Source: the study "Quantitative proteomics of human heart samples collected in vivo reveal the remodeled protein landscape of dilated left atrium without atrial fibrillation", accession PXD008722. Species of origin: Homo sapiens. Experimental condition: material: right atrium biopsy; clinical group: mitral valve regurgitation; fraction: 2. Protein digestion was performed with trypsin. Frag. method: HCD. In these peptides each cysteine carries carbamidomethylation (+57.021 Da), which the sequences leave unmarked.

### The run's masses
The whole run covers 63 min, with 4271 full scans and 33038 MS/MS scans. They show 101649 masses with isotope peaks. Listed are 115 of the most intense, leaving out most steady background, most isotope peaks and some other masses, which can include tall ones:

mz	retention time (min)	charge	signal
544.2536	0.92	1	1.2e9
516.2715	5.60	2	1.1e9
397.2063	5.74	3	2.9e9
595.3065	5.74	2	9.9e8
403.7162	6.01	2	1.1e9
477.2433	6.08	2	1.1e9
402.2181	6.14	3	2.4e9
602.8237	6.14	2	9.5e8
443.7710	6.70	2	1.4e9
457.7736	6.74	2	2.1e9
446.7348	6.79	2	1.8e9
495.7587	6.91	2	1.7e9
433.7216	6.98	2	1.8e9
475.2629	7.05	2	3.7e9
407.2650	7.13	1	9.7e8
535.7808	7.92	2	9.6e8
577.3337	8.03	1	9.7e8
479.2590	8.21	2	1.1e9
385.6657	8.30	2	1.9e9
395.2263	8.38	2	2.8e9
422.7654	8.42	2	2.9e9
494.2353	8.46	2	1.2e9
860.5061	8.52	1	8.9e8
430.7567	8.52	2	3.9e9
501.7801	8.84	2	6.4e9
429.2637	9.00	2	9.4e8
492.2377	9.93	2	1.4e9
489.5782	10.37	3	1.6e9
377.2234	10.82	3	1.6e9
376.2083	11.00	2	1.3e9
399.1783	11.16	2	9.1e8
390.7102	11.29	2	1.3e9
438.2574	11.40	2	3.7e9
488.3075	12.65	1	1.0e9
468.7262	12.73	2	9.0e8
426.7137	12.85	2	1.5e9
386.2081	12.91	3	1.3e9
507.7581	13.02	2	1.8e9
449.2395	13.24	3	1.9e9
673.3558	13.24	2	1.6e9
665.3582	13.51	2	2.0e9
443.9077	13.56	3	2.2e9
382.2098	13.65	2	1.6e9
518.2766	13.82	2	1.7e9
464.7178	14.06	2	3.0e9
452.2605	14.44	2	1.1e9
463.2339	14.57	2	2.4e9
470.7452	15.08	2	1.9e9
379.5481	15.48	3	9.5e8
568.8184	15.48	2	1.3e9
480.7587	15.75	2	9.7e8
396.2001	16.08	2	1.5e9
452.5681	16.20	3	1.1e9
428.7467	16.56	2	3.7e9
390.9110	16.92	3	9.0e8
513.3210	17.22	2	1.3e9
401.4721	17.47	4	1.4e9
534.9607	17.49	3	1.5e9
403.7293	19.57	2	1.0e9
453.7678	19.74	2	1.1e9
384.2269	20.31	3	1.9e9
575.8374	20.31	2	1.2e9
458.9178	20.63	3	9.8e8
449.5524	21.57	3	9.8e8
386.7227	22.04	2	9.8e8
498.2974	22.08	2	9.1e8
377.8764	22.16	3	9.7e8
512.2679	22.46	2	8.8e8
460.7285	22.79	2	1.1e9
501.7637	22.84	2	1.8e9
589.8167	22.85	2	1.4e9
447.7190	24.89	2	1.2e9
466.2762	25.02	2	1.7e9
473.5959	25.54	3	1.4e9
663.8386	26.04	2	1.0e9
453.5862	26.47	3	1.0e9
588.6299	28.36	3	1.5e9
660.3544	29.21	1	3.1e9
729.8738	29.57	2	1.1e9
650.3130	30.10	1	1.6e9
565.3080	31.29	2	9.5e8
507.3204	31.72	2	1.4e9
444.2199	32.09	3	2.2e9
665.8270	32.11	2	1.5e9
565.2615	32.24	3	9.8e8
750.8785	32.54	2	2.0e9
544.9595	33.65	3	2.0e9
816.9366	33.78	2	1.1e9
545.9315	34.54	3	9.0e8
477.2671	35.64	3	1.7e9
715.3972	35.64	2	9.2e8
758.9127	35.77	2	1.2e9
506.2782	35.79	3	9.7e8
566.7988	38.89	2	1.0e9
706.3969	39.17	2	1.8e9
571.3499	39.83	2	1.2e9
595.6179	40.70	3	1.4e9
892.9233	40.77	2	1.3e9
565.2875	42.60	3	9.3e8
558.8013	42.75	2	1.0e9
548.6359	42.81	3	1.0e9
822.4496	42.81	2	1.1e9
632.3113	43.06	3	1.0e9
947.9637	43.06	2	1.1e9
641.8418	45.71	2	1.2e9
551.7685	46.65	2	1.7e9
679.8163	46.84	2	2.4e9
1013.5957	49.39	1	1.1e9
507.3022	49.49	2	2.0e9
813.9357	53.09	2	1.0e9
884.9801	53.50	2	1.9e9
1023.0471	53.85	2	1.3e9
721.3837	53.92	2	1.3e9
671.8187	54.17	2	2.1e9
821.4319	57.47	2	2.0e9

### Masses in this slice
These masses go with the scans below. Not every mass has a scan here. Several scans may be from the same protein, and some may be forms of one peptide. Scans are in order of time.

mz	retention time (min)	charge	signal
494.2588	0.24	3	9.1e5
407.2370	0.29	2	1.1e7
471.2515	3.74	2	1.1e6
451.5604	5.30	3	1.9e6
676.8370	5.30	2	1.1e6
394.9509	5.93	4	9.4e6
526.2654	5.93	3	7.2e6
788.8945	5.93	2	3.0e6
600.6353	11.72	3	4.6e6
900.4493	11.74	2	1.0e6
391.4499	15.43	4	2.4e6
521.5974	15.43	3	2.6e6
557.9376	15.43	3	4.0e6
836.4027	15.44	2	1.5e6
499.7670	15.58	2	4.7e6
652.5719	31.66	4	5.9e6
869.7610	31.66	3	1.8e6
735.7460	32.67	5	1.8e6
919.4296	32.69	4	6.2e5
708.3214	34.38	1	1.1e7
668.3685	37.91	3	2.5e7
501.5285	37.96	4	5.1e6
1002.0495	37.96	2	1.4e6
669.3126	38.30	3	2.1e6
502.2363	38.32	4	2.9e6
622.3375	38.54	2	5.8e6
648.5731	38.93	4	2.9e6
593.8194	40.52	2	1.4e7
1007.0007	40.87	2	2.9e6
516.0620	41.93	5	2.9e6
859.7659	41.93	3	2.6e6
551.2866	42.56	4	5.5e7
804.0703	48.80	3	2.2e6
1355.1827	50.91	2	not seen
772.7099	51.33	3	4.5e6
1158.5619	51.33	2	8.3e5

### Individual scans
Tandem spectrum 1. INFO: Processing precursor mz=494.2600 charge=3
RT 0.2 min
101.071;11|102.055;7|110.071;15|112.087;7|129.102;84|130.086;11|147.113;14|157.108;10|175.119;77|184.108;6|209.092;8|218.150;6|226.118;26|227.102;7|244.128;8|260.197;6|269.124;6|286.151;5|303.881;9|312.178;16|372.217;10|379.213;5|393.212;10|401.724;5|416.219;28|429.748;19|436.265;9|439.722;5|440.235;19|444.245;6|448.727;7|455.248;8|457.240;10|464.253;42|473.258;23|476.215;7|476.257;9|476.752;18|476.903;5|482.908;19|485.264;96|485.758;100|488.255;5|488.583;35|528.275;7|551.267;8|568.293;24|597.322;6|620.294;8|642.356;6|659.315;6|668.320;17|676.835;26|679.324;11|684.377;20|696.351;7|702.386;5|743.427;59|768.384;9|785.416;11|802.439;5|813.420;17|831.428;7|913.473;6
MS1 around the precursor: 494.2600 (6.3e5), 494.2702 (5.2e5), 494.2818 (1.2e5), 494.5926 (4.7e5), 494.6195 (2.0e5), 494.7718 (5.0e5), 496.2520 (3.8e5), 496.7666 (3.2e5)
Fragment ions:
  175.119 y1
  312.178 y2
  440.235 y3
  568.293 y4
  696.351 y5
  620.294 y9++
  676.835 y10++
  785.416 b6
  393.212 b6++
  913.473 b7
  457.240 b7++
  157.108 y1-H2O
  551.267 y4-NH3
  679.324 y5-NH3
  668.320 y10-NH3++
  768.384 b6-NH3
  448.727 b7-NH3++
  488.255 precursor-H2O+++
  488.583 precursor-NH3+++
  528.275 int(LREE)
  101.071 imm(Q)
  102.055 imm(E)
  110.071 imm(H)
  112.087 imm(R-NH3)
ID: KLREEEQQQHR
Estimated probability: 0.99
Close rivals: none found

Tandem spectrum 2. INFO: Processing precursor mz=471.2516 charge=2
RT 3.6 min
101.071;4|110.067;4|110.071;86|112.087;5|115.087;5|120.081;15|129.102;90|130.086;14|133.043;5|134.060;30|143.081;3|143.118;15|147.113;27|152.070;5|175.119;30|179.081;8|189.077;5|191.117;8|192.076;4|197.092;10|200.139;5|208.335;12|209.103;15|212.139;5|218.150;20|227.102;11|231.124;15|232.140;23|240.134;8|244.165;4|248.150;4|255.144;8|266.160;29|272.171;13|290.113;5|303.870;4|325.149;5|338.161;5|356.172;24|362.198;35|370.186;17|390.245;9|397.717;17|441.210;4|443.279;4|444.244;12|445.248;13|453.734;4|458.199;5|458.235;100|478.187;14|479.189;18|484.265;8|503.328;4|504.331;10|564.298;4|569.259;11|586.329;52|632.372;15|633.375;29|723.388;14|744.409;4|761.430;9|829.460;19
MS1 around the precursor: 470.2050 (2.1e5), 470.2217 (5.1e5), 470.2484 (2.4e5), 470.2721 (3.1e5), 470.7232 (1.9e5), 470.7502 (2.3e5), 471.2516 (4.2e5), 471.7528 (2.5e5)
Fragment ions:
  175.119 y1
  232.140 y2
  458.235 y4
  586.329 y5
  723.388 y6
  362.198 y6++
  397.717 y7++
  356.172 b3
  484.265 b4
  441.210 y4-NH3
  338.161 b3-H2O
  564.298 b5-NH3
  191.117 a2
  209.103 int(AH)
  227.102 int(PE)
  266.160 int(HK)
  110.071 imm(H)
  112.087 imm(R-NH3)
  120.081 imm(F)
ID: FAHKPEGR
Estimated probability: 0.99
Close rivals: none found

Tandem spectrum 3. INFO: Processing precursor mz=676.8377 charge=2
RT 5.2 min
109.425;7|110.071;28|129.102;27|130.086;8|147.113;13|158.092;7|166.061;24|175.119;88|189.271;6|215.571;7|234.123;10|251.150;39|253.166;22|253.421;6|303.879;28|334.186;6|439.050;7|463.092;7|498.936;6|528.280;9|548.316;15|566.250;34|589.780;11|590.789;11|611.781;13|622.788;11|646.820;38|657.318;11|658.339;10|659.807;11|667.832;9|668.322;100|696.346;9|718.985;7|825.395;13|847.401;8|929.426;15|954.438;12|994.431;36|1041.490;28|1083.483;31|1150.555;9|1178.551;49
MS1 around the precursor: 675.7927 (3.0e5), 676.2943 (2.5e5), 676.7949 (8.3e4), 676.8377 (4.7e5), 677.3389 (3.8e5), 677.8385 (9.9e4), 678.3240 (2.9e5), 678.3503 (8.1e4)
Compared with scan 1, this peptide measures about 128.10 Da lighter. Recurring here: scan 1's y1 and y5. Shifted by that mass: that scan's b6 to 657.318 (b5 here).
Fragment ions:
  175.119 y1
  696.346 y5
  825.395 y6
  954.438 y7
  1083.483 y8
  528.280 b4
  657.318 b5
  1041.490 b8
  1178.551 b9
  589.780 b9++
  158.092 y1-NH3
  611.781 y9-NH3++
  253.166 b2-NH3
  1150.555 a9
  667.832 precursor-H2O++
  668.322 precursor-NH3++
  110.071 imm(H)
ID: LREEEQQQHR
Estimated probability: 0.99
Close rivals: none found

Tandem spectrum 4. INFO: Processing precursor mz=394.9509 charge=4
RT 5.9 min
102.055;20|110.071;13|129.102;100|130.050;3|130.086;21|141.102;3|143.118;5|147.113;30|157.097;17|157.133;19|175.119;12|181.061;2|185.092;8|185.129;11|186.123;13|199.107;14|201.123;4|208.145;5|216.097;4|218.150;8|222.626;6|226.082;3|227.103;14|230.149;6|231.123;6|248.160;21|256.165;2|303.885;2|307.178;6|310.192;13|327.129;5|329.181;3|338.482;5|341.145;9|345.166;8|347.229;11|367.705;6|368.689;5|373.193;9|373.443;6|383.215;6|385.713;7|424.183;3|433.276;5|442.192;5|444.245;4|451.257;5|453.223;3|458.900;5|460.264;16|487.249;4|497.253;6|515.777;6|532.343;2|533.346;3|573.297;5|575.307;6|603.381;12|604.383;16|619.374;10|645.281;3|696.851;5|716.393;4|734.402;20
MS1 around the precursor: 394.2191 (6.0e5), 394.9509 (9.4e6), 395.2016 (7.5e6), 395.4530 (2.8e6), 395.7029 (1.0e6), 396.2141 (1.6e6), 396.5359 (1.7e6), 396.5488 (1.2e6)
Fragment ions:
  147.113 y1
  248.160 y2
  347.229 y3
  619.374 y6
  310.192 y6++
  734.402 y7
  367.705 y7++
  460.264 y9++
  307.178 y9+++
  575.307 y11++
  696.851 y13++
  497.253 y14+++
  373.193 y14++++
  185.092 b2
  129.102 y1-H2O
  130.086 y1-NH3
  230.149 y2-H2O
  716.393 y7-H2O
  451.257 y9-H2O++
  515.777 y10-H2O++
  157.097 a2
  341.145 int(PEN)
  442.192 int(PENT)
  102.055 imm(E)
  373.443 y14++++ isotope
ID: SPENTEGKDGSKVTK
Estimated probability: 0.99
Close rivals: none found

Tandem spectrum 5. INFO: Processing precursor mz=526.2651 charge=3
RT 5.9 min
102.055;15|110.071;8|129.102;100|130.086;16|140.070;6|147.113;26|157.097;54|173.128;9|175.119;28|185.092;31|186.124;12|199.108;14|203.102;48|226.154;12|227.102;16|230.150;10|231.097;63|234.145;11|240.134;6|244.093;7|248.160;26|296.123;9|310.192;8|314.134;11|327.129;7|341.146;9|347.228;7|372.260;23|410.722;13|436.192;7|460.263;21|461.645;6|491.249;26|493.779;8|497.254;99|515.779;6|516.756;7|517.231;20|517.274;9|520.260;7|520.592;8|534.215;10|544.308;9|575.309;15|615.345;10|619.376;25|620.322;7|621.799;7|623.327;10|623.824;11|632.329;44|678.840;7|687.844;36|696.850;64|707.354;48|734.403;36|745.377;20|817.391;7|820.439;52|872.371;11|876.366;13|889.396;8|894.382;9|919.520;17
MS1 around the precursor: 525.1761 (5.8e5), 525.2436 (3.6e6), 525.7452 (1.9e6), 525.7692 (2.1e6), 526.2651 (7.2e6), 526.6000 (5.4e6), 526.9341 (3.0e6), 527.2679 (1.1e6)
Same neutral mass as scan 4, in a different charge state and at about the same time. Recurring here: scan 4's y3, y6, y6++, y7, y9++, y11++, y13++ and y14+++.
Fragment ions:
  147.113 y1
  248.160 y2
  347.228 y3
  619.376 y6
  310.192 y6++
  734.403 y7
  919.520 y9
  460.263 y9++
  575.309 y11++
  632.329 y12++
  696.850 y13++
  745.377 y14++
  497.254 y14+++
  185.092 b2
  314.134 b3
  129.102 y1-H2O
  130.086 y1-NH3
  230.150 y2-H2O
  515.779 y10-H2O++
  623.327 y12-H2O++
  687.844 y13-H2O++
  296.123 b3-H2O
  157.097 a2
  520.260 precursor-H2O+++
  520.592 precursor-NH3+++
  341.146 int(PEN)
  102.055 imm(E)
  623.824 y12-H2O++ isotope
ID: SPENTEGKDGSKVTK
Estimated probability: 0.99
Close rivals: none found

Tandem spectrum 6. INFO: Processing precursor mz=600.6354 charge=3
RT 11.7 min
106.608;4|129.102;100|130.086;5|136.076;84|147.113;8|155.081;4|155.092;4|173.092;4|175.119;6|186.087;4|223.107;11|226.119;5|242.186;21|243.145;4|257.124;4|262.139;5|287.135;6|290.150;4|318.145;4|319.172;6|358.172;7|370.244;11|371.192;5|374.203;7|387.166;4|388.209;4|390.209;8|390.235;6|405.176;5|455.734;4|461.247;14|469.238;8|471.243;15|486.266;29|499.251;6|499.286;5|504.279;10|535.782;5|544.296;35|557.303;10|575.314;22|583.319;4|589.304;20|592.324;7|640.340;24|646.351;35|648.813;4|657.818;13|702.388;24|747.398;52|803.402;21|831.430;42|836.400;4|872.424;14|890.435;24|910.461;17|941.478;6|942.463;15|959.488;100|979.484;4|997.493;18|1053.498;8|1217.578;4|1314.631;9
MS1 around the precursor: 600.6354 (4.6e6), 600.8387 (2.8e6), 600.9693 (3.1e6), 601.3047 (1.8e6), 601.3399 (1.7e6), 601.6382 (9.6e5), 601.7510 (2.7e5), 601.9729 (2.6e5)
Fragment ions:
  147.113 y1
  262.139 y2
  390.235 y3
  504.279 y4
  575.314 y5
  646.351 y6
  747.398 y7
  374.203 y7++
  910.461 y8
  455.734 y8++
  997.493 y9
  499.251 y9++
  1217.578 y11
  1314.631 y12
  657.818 y12++
  836.400 y16++
  486.266 b5
  583.319 b6
  640.340 b7
  803.402 b8
  890.435 b9
  1053.498 b10
  648.813 b13++
  129.102 y1-H2O
  130.086 y1-NH3
  979.484 y9-H2O
  469.238 b5-NH3
  872.424 b9-H2O
  155.081 int(PG)
  173.092 int(TA)
  186.087 int(GQ)
  226.119 int(APG)
  243.145 int(NK)
  257.124 int(GQA)
  287.135 int(TGQ)
  318.145 int(PGY)
  358.172 int(NKN[Deamidated])
  405.176 int(PGYS)
  136.076 imm(Y)
ID: KTGQAPGYSYTAANKN[Deamidated]K
Estimated probability: 0.98
Close rivals: none found

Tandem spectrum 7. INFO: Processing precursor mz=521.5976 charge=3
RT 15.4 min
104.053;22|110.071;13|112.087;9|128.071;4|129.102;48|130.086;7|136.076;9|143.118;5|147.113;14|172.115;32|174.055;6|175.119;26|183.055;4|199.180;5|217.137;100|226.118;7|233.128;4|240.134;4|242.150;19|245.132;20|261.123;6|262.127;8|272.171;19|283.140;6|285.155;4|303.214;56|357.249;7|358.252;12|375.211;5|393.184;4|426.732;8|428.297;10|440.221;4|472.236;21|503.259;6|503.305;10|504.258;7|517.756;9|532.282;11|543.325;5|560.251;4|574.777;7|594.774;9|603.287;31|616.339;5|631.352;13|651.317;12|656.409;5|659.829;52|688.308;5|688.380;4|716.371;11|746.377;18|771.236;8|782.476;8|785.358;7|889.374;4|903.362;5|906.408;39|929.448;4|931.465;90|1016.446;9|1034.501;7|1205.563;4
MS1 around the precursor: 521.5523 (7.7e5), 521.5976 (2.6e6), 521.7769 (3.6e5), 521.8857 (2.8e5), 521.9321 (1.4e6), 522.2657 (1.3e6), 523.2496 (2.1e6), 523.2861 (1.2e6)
Fragment ions:
  175.119 y1
  303.214 y2
  532.282 y4
  631.352 y5
  746.377 y6
  906.408 y7
  1034.501 y8
  517.756 y8++
  574.777 y9++
  1205.563 y10
  603.287 y10++
  659.829 y11++
  440.221 y11+++
  716.371 y12++
  245.132 b2
  889.374 y7-NH3
  594.774 y10-NH3++
  651.317 y11-NH3++
  217.137 a2
  285.155 int(LGN)
  104.053 imm(M)
  112.087 imm(R-NH3)
ID: MILGNKCDVNDKR
Estimated probability: 0.99
Close rivals: none found

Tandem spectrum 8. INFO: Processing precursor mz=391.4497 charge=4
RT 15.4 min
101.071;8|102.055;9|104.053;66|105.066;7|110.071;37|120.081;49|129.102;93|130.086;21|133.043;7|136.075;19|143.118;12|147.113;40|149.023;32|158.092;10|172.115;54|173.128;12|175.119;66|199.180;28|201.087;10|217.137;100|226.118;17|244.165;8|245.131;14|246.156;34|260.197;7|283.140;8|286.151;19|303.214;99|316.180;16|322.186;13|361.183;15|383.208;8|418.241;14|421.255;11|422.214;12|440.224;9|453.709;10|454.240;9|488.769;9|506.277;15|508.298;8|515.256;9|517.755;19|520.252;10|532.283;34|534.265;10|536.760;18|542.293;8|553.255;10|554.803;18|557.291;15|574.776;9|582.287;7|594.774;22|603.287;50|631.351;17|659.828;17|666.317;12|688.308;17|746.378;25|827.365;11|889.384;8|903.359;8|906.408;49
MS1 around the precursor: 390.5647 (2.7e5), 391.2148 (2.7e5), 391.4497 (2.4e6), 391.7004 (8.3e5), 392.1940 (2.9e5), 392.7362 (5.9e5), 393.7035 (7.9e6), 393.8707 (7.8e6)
Same neutral mass as scan 7, at another charge and at about the same time. Shared peaks include scan 7's y5, y6, y7, y8++, y9++, y10++, y11++ and y11+++.
Fragment ions:
  175.119 y1
  303.214 y2
  418.241 y3
  532.283 y4
  631.351 y5
  316.180 y5++
  746.378 y6
  906.408 y7
  453.709 y7++
  517.755 y8++
  574.776 y9++
  603.287 y10++
  659.828 y11++
  440.224 y11+++
  245.131 b2
  158.092 y1-NH3
  515.256 y4-NH3
  889.384 y7-NH3
  594.774 y10-NH3++
  217.137 a2
  104.053 imm(M)
  133.043 imm(C(cam))
ID: MILGNKCDVNDKR
Estimated probability: 0.99
Close rivals: none found

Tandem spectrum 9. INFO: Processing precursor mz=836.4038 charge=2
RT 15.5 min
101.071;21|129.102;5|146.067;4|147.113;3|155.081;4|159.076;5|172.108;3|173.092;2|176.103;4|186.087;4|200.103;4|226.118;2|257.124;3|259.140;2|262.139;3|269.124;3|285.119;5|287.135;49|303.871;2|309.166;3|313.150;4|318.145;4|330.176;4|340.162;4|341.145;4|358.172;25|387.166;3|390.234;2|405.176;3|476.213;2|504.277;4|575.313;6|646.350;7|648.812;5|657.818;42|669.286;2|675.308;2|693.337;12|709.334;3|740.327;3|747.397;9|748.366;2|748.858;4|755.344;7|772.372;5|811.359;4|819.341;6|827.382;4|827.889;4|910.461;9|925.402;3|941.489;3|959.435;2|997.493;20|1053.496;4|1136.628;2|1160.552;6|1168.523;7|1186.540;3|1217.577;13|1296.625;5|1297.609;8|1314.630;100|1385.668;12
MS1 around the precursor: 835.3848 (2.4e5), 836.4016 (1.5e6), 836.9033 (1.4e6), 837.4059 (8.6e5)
Relative to scan 6, this peptide measures about 128.09 Da lighter. The peaks in common include that scan's y5, y6, y7, y8, y9, y11, y12 and y12++. Shifted by that mass: that scan's b5 to 358.172 (b4 here), b8 to 675.308 (b7 here), b10 to 925.402 (b9 here).
Fragment ions:
  147.113 y1
  262.139 y2
  390.234 y3
  504.277 y4
  575.313 y5
  646.350 y6
  747.397 y7
  910.461 y8
  997.493 y9
  1160.552 y10
  1217.577 y11
  1314.630 y12
  657.818 y12++
  1385.668 y13
  693.337 y13++
  159.076 b2
  287.135 b3
  358.172 b4
  675.308 b7
  925.402 b9
  1168.523 b12
  129.102 y1-H2O
  1296.625 y12-H2O
  1297.609 y12-NH3
  648.812 y12-H2O++
  748.366 y14-H2O++
  748.858 y14-NH3++
  269.124 b3-H2O
  340.162 b4-H2O
  341.145 b4-NH3
  259.140 a3
  330.176 a4
  827.889 precursor-NH3++
  155.081 int(PG)
  172.108 int(QA-CO)
  173.092 int(TA)
  186.087 int(GQ)
  200.103 int(QA)
  226.118 int(APG)
  257.124 int(GQA)
  318.145 int(PGY)
  405.176 int(PGYS)
  669.286 int(PGYSYT)
  101.071 imm(Q)
ID: TGQAPGYSYTAANKN[Deamidated]K
Estimated probability: 0.99
Close rivals: none found

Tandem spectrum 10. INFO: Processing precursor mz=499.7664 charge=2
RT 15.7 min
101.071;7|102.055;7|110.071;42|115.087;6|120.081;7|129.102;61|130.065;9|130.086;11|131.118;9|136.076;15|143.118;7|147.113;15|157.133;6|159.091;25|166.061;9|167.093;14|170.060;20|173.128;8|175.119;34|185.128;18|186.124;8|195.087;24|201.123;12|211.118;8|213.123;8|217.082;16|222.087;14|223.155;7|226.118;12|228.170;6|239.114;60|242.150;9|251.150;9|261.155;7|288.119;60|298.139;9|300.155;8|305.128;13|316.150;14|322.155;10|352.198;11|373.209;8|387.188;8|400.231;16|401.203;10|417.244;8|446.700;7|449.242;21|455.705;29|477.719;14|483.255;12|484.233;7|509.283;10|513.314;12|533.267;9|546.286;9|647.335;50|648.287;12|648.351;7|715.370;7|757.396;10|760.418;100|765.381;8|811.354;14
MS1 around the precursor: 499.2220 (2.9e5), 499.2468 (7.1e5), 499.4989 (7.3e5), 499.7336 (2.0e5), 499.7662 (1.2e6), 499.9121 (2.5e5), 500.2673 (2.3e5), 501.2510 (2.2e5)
Fragment ions:
  175.119 y1
  417.244 y3
  546.286 y4
  647.335 y5
  760.418 y6
  449.242 y7++
  239.114 b2
  352.198 b3
  211.118 a2
  102.055 imm(E)
  110.071 imm(H)
ID: THLTELQ[Deamidated]R
Estimated probability: 0.98
Close rivals: none found

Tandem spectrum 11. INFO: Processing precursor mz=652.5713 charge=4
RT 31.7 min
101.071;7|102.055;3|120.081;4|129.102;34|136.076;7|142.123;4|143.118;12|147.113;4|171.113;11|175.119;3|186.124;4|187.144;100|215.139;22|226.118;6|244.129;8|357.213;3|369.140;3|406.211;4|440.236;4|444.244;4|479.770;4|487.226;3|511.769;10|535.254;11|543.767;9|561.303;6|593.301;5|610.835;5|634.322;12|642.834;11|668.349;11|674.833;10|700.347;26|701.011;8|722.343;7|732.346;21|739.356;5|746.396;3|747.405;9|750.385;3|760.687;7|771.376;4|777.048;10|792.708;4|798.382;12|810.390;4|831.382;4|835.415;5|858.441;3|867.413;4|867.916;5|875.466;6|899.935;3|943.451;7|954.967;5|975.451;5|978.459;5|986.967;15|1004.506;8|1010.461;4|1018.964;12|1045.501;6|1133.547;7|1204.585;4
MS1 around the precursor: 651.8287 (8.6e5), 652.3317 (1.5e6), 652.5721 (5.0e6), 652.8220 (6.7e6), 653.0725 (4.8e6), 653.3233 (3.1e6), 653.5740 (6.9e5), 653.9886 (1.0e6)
Fragment ions:
  175.119 y1
  487.226 y8++
  543.767 y9++
  593.301 y10++
  674.833 y11++
  732.346 y12++
  810.390 y14++
  867.413 y15++
  975.451 y17++
  1018.964 y18++
  722.343 y19+++
  760.687 y20+++
  798.382 y21+++
  215.139 b2
  792.708 b21+++
  511.769 y9-CH4SO++
  535.254 y9-NH3++
  561.303 y10-CH4SO++
  642.834 y11-CH4SO++
  700.347 y12-CH4SO++
  835.415 y15-CH4SO++
  943.451 y17-CH4SO++
  986.967 y18-CH4SO++
  1010.461 y18-NH3++
  187.144 a2
  244.129 int(DK)
  357.213 int(IDK)
  444.244 int(IDKS)
  102.055 imm(E)
  136.076 imm(Y)
  867.916 y15++ isotope
ID: TIIDKSSENGVDYVIM[Oxidation]GM[Oxidation]PHRGR
Estimated probability: 0.99
Close rivals: none found

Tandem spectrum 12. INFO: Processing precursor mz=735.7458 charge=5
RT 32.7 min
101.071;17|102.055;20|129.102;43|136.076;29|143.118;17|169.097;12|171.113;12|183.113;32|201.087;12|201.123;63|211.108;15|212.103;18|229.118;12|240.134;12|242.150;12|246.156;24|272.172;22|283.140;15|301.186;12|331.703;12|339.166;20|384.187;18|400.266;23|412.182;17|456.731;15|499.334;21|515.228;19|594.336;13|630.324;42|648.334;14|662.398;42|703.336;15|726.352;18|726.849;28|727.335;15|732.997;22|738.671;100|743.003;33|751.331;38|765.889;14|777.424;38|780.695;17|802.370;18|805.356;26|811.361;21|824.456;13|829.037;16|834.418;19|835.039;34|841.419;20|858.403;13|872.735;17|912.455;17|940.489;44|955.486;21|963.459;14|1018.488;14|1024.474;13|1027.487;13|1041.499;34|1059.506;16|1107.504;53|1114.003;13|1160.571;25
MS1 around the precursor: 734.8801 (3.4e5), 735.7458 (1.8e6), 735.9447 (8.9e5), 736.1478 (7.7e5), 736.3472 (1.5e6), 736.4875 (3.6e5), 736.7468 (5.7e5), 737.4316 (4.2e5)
Fragment ions:
  272.172 y2
  400.266 y3
  499.334 y4
  662.398 y5
  331.703 y5++
  777.424 y6
  940.489 y7
  1160.571 y9
  765.889 y12++
  834.418 y13++
  963.459 y15++
  1027.487 y16++
  1107.504 y17++
  738.671 y17+++
  835.039 y19+++
  872.735 y20+++
  229.118 b2
  648.334 b5
  1059.506 b9
  811.361 b13++
  1018.488 y16-H2O++
  211.108 b2-H2O
  339.166 b3-H2O
  630.324 b5-H2O
  841.419 b7-H2O
  912.455 b8-H2O
  456.731 b8-H2O++
  1041.499 b9-H2O
  802.370 b13-H2O++
  102.055 a1
  201.123 a2
  201.087 int(AE)
  212.103 int(PN)
  283.140 int(PNA)
  412.182 int(PNAE)
  101.071 imm(Q)
  136.076 imm(Y)
ID: EVQKYPNAELAW[Dioxidation]CQEEHKNQGYYDYVKPR
Estimated probability: 0.85
Close rivals: none found

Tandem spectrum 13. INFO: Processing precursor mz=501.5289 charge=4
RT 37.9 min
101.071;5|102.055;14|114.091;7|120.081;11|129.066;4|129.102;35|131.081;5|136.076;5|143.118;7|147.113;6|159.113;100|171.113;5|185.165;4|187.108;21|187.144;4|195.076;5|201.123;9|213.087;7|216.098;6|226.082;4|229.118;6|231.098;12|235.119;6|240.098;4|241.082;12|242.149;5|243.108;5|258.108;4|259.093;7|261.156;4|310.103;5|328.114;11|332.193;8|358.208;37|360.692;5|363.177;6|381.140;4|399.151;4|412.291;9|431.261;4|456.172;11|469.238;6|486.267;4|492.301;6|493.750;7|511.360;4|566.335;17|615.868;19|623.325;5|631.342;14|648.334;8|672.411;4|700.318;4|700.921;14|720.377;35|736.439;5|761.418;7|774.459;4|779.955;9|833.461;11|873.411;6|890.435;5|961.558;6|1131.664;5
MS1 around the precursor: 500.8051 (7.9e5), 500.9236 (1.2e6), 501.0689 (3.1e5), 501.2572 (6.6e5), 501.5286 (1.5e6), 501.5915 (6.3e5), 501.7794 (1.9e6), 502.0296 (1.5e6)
Fragment ions:
  147.113 y1
  261.156 y3
  131.081 y3++
  358.208 y4
  486.267 y5
  623.325 y6
  720.377 y7
  360.692 y7++
  833.461 y8
  961.558 y9
  1131.664 y11
  566.335 y11++
  615.868 y12++
  672.411 y13++
  700.921 y14++
  736.439 y15++
  779.955 y16++
  187.108 b2
  129.102 y1-H2O
  469.238 y5-NH3
  159.113 a2
  129.066 int(AG)
  143.118 int(GL-CO)
  171.113 int(GL)
  201.123 int(VE-CO)
  216.098 int(SAG)
  229.118 int(VE)
  231.098 int(EE-CO)
  235.119 int(PH)
  241.082 int(EE-H2O)
  259.093 int(EE)
  363.177 int(PHQ)
  412.291 int(GLKL)
  101.071 imm(Q)
  102.055 imm(E)
ID: SVEESAGLVGLKLPHQPGGK
Estimated probability: 0.99
Close rivals: none found
Apparently also in the isolation window: LQEAEEAVEAVNAK/3 at m/z 500.92, with b2 242.149, y3 332.193, y4 431.261, y6 631.342, b6 700.318

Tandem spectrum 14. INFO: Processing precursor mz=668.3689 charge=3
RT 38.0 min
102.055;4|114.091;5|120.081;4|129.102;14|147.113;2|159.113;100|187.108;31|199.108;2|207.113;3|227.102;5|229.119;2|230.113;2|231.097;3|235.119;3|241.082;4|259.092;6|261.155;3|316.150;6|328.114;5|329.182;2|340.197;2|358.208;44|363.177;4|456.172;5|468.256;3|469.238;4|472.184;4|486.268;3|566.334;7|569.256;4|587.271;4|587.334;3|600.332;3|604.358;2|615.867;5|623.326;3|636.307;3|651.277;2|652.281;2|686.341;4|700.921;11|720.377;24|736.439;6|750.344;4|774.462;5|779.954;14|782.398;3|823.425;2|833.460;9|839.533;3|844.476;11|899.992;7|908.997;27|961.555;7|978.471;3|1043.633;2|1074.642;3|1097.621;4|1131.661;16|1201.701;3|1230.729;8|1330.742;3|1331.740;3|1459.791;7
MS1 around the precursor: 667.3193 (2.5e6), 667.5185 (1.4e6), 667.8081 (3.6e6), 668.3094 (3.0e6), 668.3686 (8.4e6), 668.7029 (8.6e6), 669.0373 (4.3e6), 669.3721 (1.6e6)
Same neutral mass as scan 13, in a different charge state and at about the same time. Shared peaks include scan 13's y8, y9, y11, y11++, y12++, y14++, y15++ and y16++.
Fragment ions:
  147.113 y1
  261.155 y3
  358.208 y4
  486.268 y5
  623.326 y6
  720.377 y7
  833.460 y8
  961.555 y9
  1074.642 y10
  1131.661 y11
  566.334 y11++
  1230.729 y12
  615.867 y12++
  700.921 y14++
  736.439 y15++
  779.954 y16++
  844.476 y17++
  908.997 y18++
  187.108 b2
  316.150 b3
  129.102 y1-H2O
  340.197 y4-H2O
  469.238 y5-NH3
  899.992 y18-H2O++
  159.113 a2
  229.119 int(VE)
  231.097 int(EE-CO)
  235.119 int(PH)
  241.082 int(EE-H2O)
  259.092 int(EE)
  329.182 int(SAGL)
  363.177 int(PHQ)
  102.055 imm(E)
ID: SVEESAGLVGLKLPHQPGGK
Estimated probability: 0.99
Close rivals: none found

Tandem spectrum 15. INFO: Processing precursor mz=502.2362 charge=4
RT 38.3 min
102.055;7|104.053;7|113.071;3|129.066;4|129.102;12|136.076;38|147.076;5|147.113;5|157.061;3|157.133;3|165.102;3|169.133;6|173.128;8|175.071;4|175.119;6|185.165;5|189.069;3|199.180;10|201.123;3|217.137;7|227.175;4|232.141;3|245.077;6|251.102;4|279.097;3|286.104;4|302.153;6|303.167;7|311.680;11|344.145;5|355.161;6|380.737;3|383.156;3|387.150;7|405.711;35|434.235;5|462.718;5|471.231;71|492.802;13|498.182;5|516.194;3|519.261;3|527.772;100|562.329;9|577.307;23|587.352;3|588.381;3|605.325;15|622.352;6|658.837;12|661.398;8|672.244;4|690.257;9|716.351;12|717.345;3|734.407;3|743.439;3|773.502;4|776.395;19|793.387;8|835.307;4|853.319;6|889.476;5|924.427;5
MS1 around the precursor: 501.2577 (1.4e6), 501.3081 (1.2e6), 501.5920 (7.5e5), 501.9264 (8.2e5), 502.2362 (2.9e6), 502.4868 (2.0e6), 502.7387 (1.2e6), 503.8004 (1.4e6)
Fragment ions:
  175.119 y1
  232.141 y2
  622.352 y5
  311.680 y5++
  405.711 y7++
  471.231 y8++
  527.772 y9++
  577.307 y10++
  658.837 y11++
  716.351 y12++
  175.071 b2
  690.257 b7
  853.319 b8
  605.325 y5-NH3
  303.167 y5-NH3++
  793.387 y7-NH3
  924.427 y8-NH3
  462.718 y8-NH3++
  519.261 y9-NH3++
  157.061 b2-H2O
  286.104 b3-H2O
  672.244 b7-H2O
  835.307 b8-H2O
  147.076 a2
  189.069 int(MG)
  245.077 int(EN[Deamidated])
  251.102 int(DY-CO)
  279.097 int(DY)
  302.153 int(IMG)
  387.150 int(N[Deamidated]GVD)
  102.055 imm(E)
  104.053 imm(M)
  136.076 imm(Y)
ID: SSEN[Deamidated]GVDYVIMGMPHRGR
Estimated probability: 0.95
Close rivals: none found

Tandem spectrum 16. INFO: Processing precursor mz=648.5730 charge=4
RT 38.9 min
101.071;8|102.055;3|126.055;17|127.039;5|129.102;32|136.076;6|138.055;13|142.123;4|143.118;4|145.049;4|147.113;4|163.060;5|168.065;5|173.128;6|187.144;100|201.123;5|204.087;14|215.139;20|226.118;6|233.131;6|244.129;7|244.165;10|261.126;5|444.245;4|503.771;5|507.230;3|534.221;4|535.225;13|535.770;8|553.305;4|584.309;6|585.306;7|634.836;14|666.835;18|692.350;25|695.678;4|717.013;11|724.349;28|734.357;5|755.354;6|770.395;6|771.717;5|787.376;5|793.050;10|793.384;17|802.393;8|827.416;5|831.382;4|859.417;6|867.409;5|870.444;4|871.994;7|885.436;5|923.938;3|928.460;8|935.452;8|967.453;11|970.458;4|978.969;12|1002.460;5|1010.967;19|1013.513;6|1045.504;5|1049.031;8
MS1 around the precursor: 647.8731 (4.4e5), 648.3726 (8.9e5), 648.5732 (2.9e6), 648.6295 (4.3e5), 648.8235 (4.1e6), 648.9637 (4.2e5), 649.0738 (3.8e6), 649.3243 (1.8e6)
Compared with scan 11, the neutral mass is about 15.99 Da lighter. Shared peaks include that scan's b2. Shifted by that mass, divided by the ion's charge: scan 11's b21+++ to 787.376, y9++ to 535.770, y10++ to 585.306, y11++ to 666.835, y12++ to 724.349.
Fragment ions:
  535.770 y9++
  585.306 y10++
  666.835 y11++
  724.349 y12++
  802.393 y14++
  859.417 y15++
  923.938 y16++
  967.453 y17++
  1010.967 y18++
  717.013 y19+++
  755.354 y20+++
  793.050 y21+++
  215.139 b2
  1045.504 b10
  787.376 b21+++
  793.384 y7-NH3
  503.771 y9-CH4SO++
  553.305 y10-CH4SO++
  634.836 y11-CH4SO++
  692.350 y12-CH4SO++
  770.395 y14-CH4SO++
  827.416 y15-CH4SO++
  935.452 y17-CH4SO++
  978.969 y18-CH4SO++
  1002.460 y18-NH3++
  187.144 a2
  233.131 int(IM[Oxidation]-CO)
  244.129 int(DK)
  261.126 int(IM[Oxidation])
  444.245 int(IDKS)
  102.055 imm(E)
  136.076 imm(Y)
ID: TIIDKSSENGVDYVIM[Oxidation]GMPHRGR
Estimated probability: 0.60
Close rivals: TIIDKSSENGVDYVIMGM[Oxidation]PHRGR (prob. 0.40)
Localization is not certain.

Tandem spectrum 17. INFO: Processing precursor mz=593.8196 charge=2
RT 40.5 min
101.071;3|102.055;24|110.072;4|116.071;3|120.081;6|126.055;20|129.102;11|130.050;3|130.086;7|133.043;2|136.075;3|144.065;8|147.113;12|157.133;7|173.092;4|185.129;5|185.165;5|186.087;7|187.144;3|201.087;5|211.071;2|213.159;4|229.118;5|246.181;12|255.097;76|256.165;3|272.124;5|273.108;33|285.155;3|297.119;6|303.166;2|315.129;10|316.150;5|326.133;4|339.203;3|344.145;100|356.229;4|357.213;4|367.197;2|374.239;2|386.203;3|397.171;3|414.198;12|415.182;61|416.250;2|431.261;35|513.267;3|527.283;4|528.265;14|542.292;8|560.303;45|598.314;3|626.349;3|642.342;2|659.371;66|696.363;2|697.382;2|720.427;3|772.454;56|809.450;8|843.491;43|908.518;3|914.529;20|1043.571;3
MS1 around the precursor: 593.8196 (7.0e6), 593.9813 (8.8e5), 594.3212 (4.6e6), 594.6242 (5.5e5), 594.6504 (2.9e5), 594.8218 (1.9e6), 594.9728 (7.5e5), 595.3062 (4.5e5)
Fragment ions:
  147.113 y1
  246.181 y2
  374.239 y3
  431.261 y4
  560.303 y5
  659.371 y6
  772.454 y7
  843.491 y8
  914.529 y9
  1043.571 y10
  144.065 b1
  273.108 b2
  344.145 b3
  415.182 b4
  528.265 b5
  129.102 y1-H2O
  130.086 y1-NH3
  356.229 y3-H2O
  357.213 y3-NH3
  542.292 y5-H2O
  642.342 y6-NH3
  255.097 b2-H2O
  326.133 b3-H2O
  397.171 b4-H2O
  116.071 a1
  316.150 a3
  157.133 int(AL-CO)
  173.092 int(EA-CO)
  185.129 int(AL)
  185.165 int(LV-CO)
  186.087 int(GQ)
  201.087 int(EA)
  213.159 int(LV)
  229.118 int(VE)
  256.165 int(AAL)
  272.124 int(EAA)
  285.155 int(GQV)
  297.119 int(EGQ-H2O)
  315.129 int(EGQ)
  414.198 int(VEGQ)
  101.071 imm(Q)
  102.055 imm(E)
ID: [Acetyl]-TEAALVEGQVK
Estimated probability: 0.99
Close rivals: none found

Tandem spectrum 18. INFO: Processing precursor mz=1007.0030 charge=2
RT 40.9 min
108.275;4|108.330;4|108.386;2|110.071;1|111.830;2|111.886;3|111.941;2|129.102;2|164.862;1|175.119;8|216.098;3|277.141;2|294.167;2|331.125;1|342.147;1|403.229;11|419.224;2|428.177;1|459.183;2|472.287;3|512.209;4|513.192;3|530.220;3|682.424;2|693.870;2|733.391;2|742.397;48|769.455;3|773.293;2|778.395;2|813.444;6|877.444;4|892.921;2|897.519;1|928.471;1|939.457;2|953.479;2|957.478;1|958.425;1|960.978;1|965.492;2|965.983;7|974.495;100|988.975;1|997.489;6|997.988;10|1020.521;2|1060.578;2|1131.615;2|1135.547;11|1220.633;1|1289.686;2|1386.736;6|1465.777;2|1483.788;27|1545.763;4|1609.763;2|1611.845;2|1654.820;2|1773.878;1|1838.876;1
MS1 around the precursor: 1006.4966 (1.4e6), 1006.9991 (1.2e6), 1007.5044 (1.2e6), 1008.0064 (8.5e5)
Fragment ions:
  175.119 y1
  472.287 y4
  682.424 y6
  769.455 y7
  897.519 y8
  1060.578 y9
  1131.615 y10
  1289.686 y12
  1386.736 y13
  693.870 y13++
  1483.788 y14
  742.397 y14++
  1611.845 y16
  216.098 b2
  331.125 b3
  459.183 b5
  530.220 b6
  1838.876 b19
  1465.777 y14-H2O
  733.391 y14-H2O++
  512.209 b6-H2O
  513.192 b6-NH3
ID: NTN[Deamidated]AGAPPGTAYQSPLPLSR
Estimated probability: 0.95
Close rivals: none found

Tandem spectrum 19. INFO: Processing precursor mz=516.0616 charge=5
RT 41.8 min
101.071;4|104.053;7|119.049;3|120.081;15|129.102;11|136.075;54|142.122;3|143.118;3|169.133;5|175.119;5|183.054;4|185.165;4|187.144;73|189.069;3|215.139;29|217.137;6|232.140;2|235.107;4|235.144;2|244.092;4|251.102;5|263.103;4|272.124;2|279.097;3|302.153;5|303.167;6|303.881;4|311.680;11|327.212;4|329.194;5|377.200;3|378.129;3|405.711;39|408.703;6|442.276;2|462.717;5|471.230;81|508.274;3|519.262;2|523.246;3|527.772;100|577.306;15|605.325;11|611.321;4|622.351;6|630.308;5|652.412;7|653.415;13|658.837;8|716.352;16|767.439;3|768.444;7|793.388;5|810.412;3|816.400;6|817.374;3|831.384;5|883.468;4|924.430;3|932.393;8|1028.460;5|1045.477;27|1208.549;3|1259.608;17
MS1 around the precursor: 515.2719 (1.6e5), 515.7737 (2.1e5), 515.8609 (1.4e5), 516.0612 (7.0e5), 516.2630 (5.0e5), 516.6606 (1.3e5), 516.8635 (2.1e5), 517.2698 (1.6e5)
Fragment ions:
  175.119 y1
  232.140 y2
  622.351 y5
  311.680 y5++
  377.200 y6++
  810.412 y7
  405.711 y7++
  471.230 y8++
  527.772 y9++
  577.306 y10++
  658.837 y11++
  716.352 y12++
  215.139 b2
  1259.608 b12
  630.308 b12++
  508.274 y4-NH3
  605.325 y5-NH3
  303.167 y5-NH3++
  793.388 y7-NH3
  924.430 y8-NH3
  462.717 y8-NH3++
  519.262 y9-NH3++
  187.144 a2
  189.069 int(MG)
  244.092 int(EN)
  251.102 int(DY-CO)
  272.124 int(GVD)
  279.097 int(DY)
  302.153 int(IMG)
  104.053 imm(M)
  136.075 imm(Y)
ID: TIIDKSSENGVDYVIMGMPHRGR selected as M+1
Estimated probability: 0.99
Close rivals: none found

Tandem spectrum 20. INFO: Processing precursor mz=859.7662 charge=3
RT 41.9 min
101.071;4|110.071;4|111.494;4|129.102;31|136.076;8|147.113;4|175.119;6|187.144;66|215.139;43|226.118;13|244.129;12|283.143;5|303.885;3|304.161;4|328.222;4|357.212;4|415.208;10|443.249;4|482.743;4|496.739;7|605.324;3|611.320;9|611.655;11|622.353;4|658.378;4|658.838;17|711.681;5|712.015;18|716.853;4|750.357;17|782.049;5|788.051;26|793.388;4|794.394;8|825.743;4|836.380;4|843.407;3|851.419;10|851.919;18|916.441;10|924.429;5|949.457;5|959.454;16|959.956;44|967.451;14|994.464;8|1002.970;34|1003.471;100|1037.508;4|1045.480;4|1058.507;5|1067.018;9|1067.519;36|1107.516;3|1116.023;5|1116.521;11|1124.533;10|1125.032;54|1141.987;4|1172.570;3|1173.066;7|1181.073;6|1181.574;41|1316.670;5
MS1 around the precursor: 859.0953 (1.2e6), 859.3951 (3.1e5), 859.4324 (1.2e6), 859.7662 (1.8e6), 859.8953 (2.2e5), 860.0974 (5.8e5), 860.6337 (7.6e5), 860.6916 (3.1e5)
Fragment ions:
  175.119 y1
  622.353 y5
  1316.670 y11
  658.838 y11++
  794.394 y14++
  851.419 y15++
  959.454 y17++
  1002.970 y18++
  1067.018 y19++
  1124.533 y20++
  1181.073 y21++
  215.139 b2
  328.222 b3
  443.249 b4
  658.378 b6
  1172.570 b21++
  605.324 y5-NH3
  793.388 y7-NH3
  924.429 y8-NH3
  1037.508 y9-NH3
  994.464 y18-NH3++
  1058.507 y19-NH3++
  1116.023 y20-NH3++
  187.144 a2
  357.212 int(IDK)
  110.071 imm(H)
  136.076 imm(Y)
  851.919 y15++ isotope
  959.956 y17++ isotope
  1003.471 y18++ isotope
  1067.519 y19++ isotope
  1116.521 y20-NH3++ isotope
  1125.032 y20++ isotope
  1173.066 b21++ isotope
  1181.574 y21++ isotope
ID: TIIDKSSENGVDYVIMGMPHRGR selected as M+2
Estimated probability: 0.99
Close rivals: none found

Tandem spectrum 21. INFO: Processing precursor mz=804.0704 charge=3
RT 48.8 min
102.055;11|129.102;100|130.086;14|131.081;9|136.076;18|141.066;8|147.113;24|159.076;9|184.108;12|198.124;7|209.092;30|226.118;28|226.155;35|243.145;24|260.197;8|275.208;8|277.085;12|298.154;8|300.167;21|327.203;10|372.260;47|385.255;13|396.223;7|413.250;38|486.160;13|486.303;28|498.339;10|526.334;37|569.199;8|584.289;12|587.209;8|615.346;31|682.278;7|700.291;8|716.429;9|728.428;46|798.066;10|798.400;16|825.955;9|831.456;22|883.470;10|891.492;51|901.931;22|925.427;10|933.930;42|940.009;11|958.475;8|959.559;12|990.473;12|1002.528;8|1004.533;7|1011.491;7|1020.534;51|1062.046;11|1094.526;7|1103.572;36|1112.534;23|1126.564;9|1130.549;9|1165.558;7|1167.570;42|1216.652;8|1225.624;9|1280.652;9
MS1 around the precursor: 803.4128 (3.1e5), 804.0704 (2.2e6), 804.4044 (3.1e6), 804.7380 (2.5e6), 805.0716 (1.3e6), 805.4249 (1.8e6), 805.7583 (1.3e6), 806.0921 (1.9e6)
Fragment ions:
  147.113 y1
  275.208 y2
  372.260 y3
  486.303 y4
  615.346 y5
  728.428 y6
  891.492 y7
  1020.534 y8
  1167.570 y9
  584.289 y9++
  1280.652 y10
  243.145 b2
  300.167 b3
  413.250 b4
  526.334 b5
  1130.549 b10
  129.102 y1-H2O
  130.086 y1-NH3
  1002.528 y8-H2O
  1103.572 y9-CH4SO
  1216.652 y10-CH4SO
  933.930 y15-H2O++
  990.473 y16-H2O++
  226.118 b2-NH3
  396.223 b4-NH3
  198.124 b4-H2O++
  1011.491 b9-H2O
  1112.534 b10-H2O
  1225.624 b11-H2O
  385.255 a4
  498.339 a5
  798.066 precursor-H2O+++
  798.400 precursor-NH3+++
  226.155 int(PK)
  277.085 int(M[Oxidation]E)
  102.055 imm(E)
  136.076 imm(Y)
ID: NKGIIW[Oxidation]GEDTLM[Oxidation]EYLENPKK
Estimated probability: 0.70
Close rivals: none found

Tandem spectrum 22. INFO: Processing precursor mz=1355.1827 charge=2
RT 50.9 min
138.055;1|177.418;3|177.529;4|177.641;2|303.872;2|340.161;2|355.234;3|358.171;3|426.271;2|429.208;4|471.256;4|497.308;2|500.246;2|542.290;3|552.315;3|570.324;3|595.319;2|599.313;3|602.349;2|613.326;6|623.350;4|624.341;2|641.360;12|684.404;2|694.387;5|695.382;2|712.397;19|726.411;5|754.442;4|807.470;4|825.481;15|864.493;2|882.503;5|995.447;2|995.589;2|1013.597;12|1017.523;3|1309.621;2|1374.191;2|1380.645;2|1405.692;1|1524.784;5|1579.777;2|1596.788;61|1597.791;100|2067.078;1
Fragment ions: -
ID: none found

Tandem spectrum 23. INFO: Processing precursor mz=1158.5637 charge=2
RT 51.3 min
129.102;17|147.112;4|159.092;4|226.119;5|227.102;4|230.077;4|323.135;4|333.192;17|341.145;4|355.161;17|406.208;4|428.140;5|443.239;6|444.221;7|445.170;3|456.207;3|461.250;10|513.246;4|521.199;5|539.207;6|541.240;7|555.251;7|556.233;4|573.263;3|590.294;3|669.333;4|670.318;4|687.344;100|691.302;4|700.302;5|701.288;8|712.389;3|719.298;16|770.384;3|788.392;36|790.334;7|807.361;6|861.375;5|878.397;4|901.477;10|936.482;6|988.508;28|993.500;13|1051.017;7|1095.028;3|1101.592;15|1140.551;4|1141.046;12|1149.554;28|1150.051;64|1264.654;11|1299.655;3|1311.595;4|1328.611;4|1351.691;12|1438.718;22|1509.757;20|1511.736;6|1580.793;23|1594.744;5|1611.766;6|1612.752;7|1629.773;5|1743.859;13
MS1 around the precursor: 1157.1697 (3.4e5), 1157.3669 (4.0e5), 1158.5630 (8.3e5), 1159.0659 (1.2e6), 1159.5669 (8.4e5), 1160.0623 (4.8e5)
Fragment ions:
  147.112 y1
  333.192 y2
  461.250 y3
  590.294 y4
  687.344 y5
  788.392 y6
  901.477 y7
  988.508 y8
  1101.592 y9
  1264.654 y10
  1351.691 y11
  1438.718 y12
  1509.757 y13
  1580.793 y14
  1743.859 y15
  936.482 y16++
  993.500 y17++
  1051.017 y18++
  445.170 b4
  573.263 b5
  807.361 b7
  878.397 b8
  1328.611 b12
  1629.773 b15
  129.102 y1-H2O
  443.239 y3-H2O
  444.221 y3-NH3
  669.333 y5-H2O
  670.318 y5-NH3
  770.384 y6-H2O
  428.140 b4-NH3
  555.251 b5-H2O
  556.233 b5-NH3
  719.298 b6-NH3
  790.334 b7-NH3
  861.375 b8-NH3
  1311.595 b12-NH3
  1611.766 b15-H2O
  1612.752 b15-NH3
  1149.554 precursor-H2O++
  1150.051 precursor-NH3++
  227.102 int(PE)
  230.077 int(N[Deamidated]N)
  355.161 int(PEQ)
  406.208 int(NKY)
  456.207 int(TPEQ)
  541.240 int(PEQW)
  159.092 imm(W)
ID: QSN[Deamidated]NKYAASSYLSLTPEQWK
Estimated probability: 0.95
Close rivals: none found

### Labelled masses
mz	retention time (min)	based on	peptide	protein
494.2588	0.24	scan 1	KLREEEQQQHR	LEMD3
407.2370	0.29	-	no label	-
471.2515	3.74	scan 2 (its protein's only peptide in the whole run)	FAHKPEGR	MTMR2 (rests on one peptide)
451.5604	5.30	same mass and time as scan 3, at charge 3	LREEEQQQHR	LEMD3
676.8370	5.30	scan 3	LREEEQQQHR	LEMD3
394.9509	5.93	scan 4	SPENTEGKDGSKVTK	HMGN3
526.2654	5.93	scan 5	SPENTEGKDGSKVTK	HMGN3
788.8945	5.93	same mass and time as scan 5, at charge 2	SPENTEGKDGSKVTK	HMGN3
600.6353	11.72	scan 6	KTGQAPGYSYTAANKN[Deamidated]K	CYCS
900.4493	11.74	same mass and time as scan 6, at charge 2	KTGQAPGYSYTAANKN[Deamidated]K	CYCS
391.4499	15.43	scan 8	MILGNKCDVNDKR	RAB8A
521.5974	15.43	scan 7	MILGNKCDVNDKR	RAB8A
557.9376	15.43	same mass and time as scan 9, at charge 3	TGQAPGYSYTAANKN[Deamidated]K	CYCS
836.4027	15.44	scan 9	TGQAPGYSYTAANKN[Deamidated]K	CYCS
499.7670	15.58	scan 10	THLTELQ[Deamidated]R	OGDH
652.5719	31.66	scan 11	TIIDKSSENGVDYVIM[Oxidation]GM[Oxidation]PHRGR	OGDH
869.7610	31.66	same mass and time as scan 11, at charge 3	TIIDKSSENGVDYVIM[Oxidation]GM[Oxidation]PHRGR	OGDH
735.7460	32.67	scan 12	EVQKYPNAELAW[Dioxidation]CQEEHKNQGYYDYVKPR	OGDH
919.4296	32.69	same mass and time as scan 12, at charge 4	EVQKYPNAELAW[Dioxidation]CQEEHKNQGYYDYVKPR	OGDH
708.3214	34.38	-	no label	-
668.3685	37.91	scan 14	SVEESAGLVGLKLPHQPGGK	FMC1
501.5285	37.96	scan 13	SVEESAGLVGLKLPHQPGGK	FMC1
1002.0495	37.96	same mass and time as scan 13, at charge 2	SVEESAGLVGLKLPHQPGGK	FMC1
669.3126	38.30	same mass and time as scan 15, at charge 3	SSEN[Deamidated]GVDYVIMGMPHRGR	OGDH
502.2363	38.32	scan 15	SSEN[Deamidated]GVDYVIMGMPHRGR	OGDH
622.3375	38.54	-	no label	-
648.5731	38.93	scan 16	TIIDKSSENGVDYVIM[Oxidation]GMPHRGR (site uncertain)	OGDH
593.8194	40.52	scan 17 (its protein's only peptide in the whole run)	[Acetyl]-TEAALVEGQVK	DOK7 (rests on one peptide)
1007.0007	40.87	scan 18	NTN[Deamidated]AGAPPGTAYQSPLPLSR	OGDH
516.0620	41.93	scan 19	TIIDKSSENGVDYVIMGMPHRGR selected as M+1	OGDH
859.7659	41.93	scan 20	TIIDKSSENGVDYVIMGMPHRGR selected as M+2	OGDH
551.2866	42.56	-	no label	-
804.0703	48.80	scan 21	NKGIIW[Oxidation]GEDTLM[Oxidation]EYLENPKK (uncertain)	CYCS, if the peptide is right
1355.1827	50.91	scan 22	no label	-
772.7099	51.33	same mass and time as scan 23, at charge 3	QSN[Deamidated]NKYAASSYLSLTPEQWK	IGLC2 (or a close relative)
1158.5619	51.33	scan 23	QSN[Deamidated]NKYAASSYLSLTPEQWK	IGLC2 (or a close relative)

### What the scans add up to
- Scans 1 and 3: 2 peptides of Inner nuclear membrane protein Man1 (LEMD3, Q9Y2U8). These scans cover residues 45-55 of its 911 residues.
- Scans 6 and 9: 2 peptides of Cytochrome c (CYCS, P99999). These scans cover residues 40-56 of its 105 residues. Scan 21 may belong here too.
- Scans 10, 11, 12, 15, 16, 18, 19 and 20: 5 peptides of 2-oxoglutarate dehydrogenase complex component E1 (OGDH, Q02218). These scans cover residues 82-101, 292-314, 944-972 and 1001-1008 of its 1023 residues.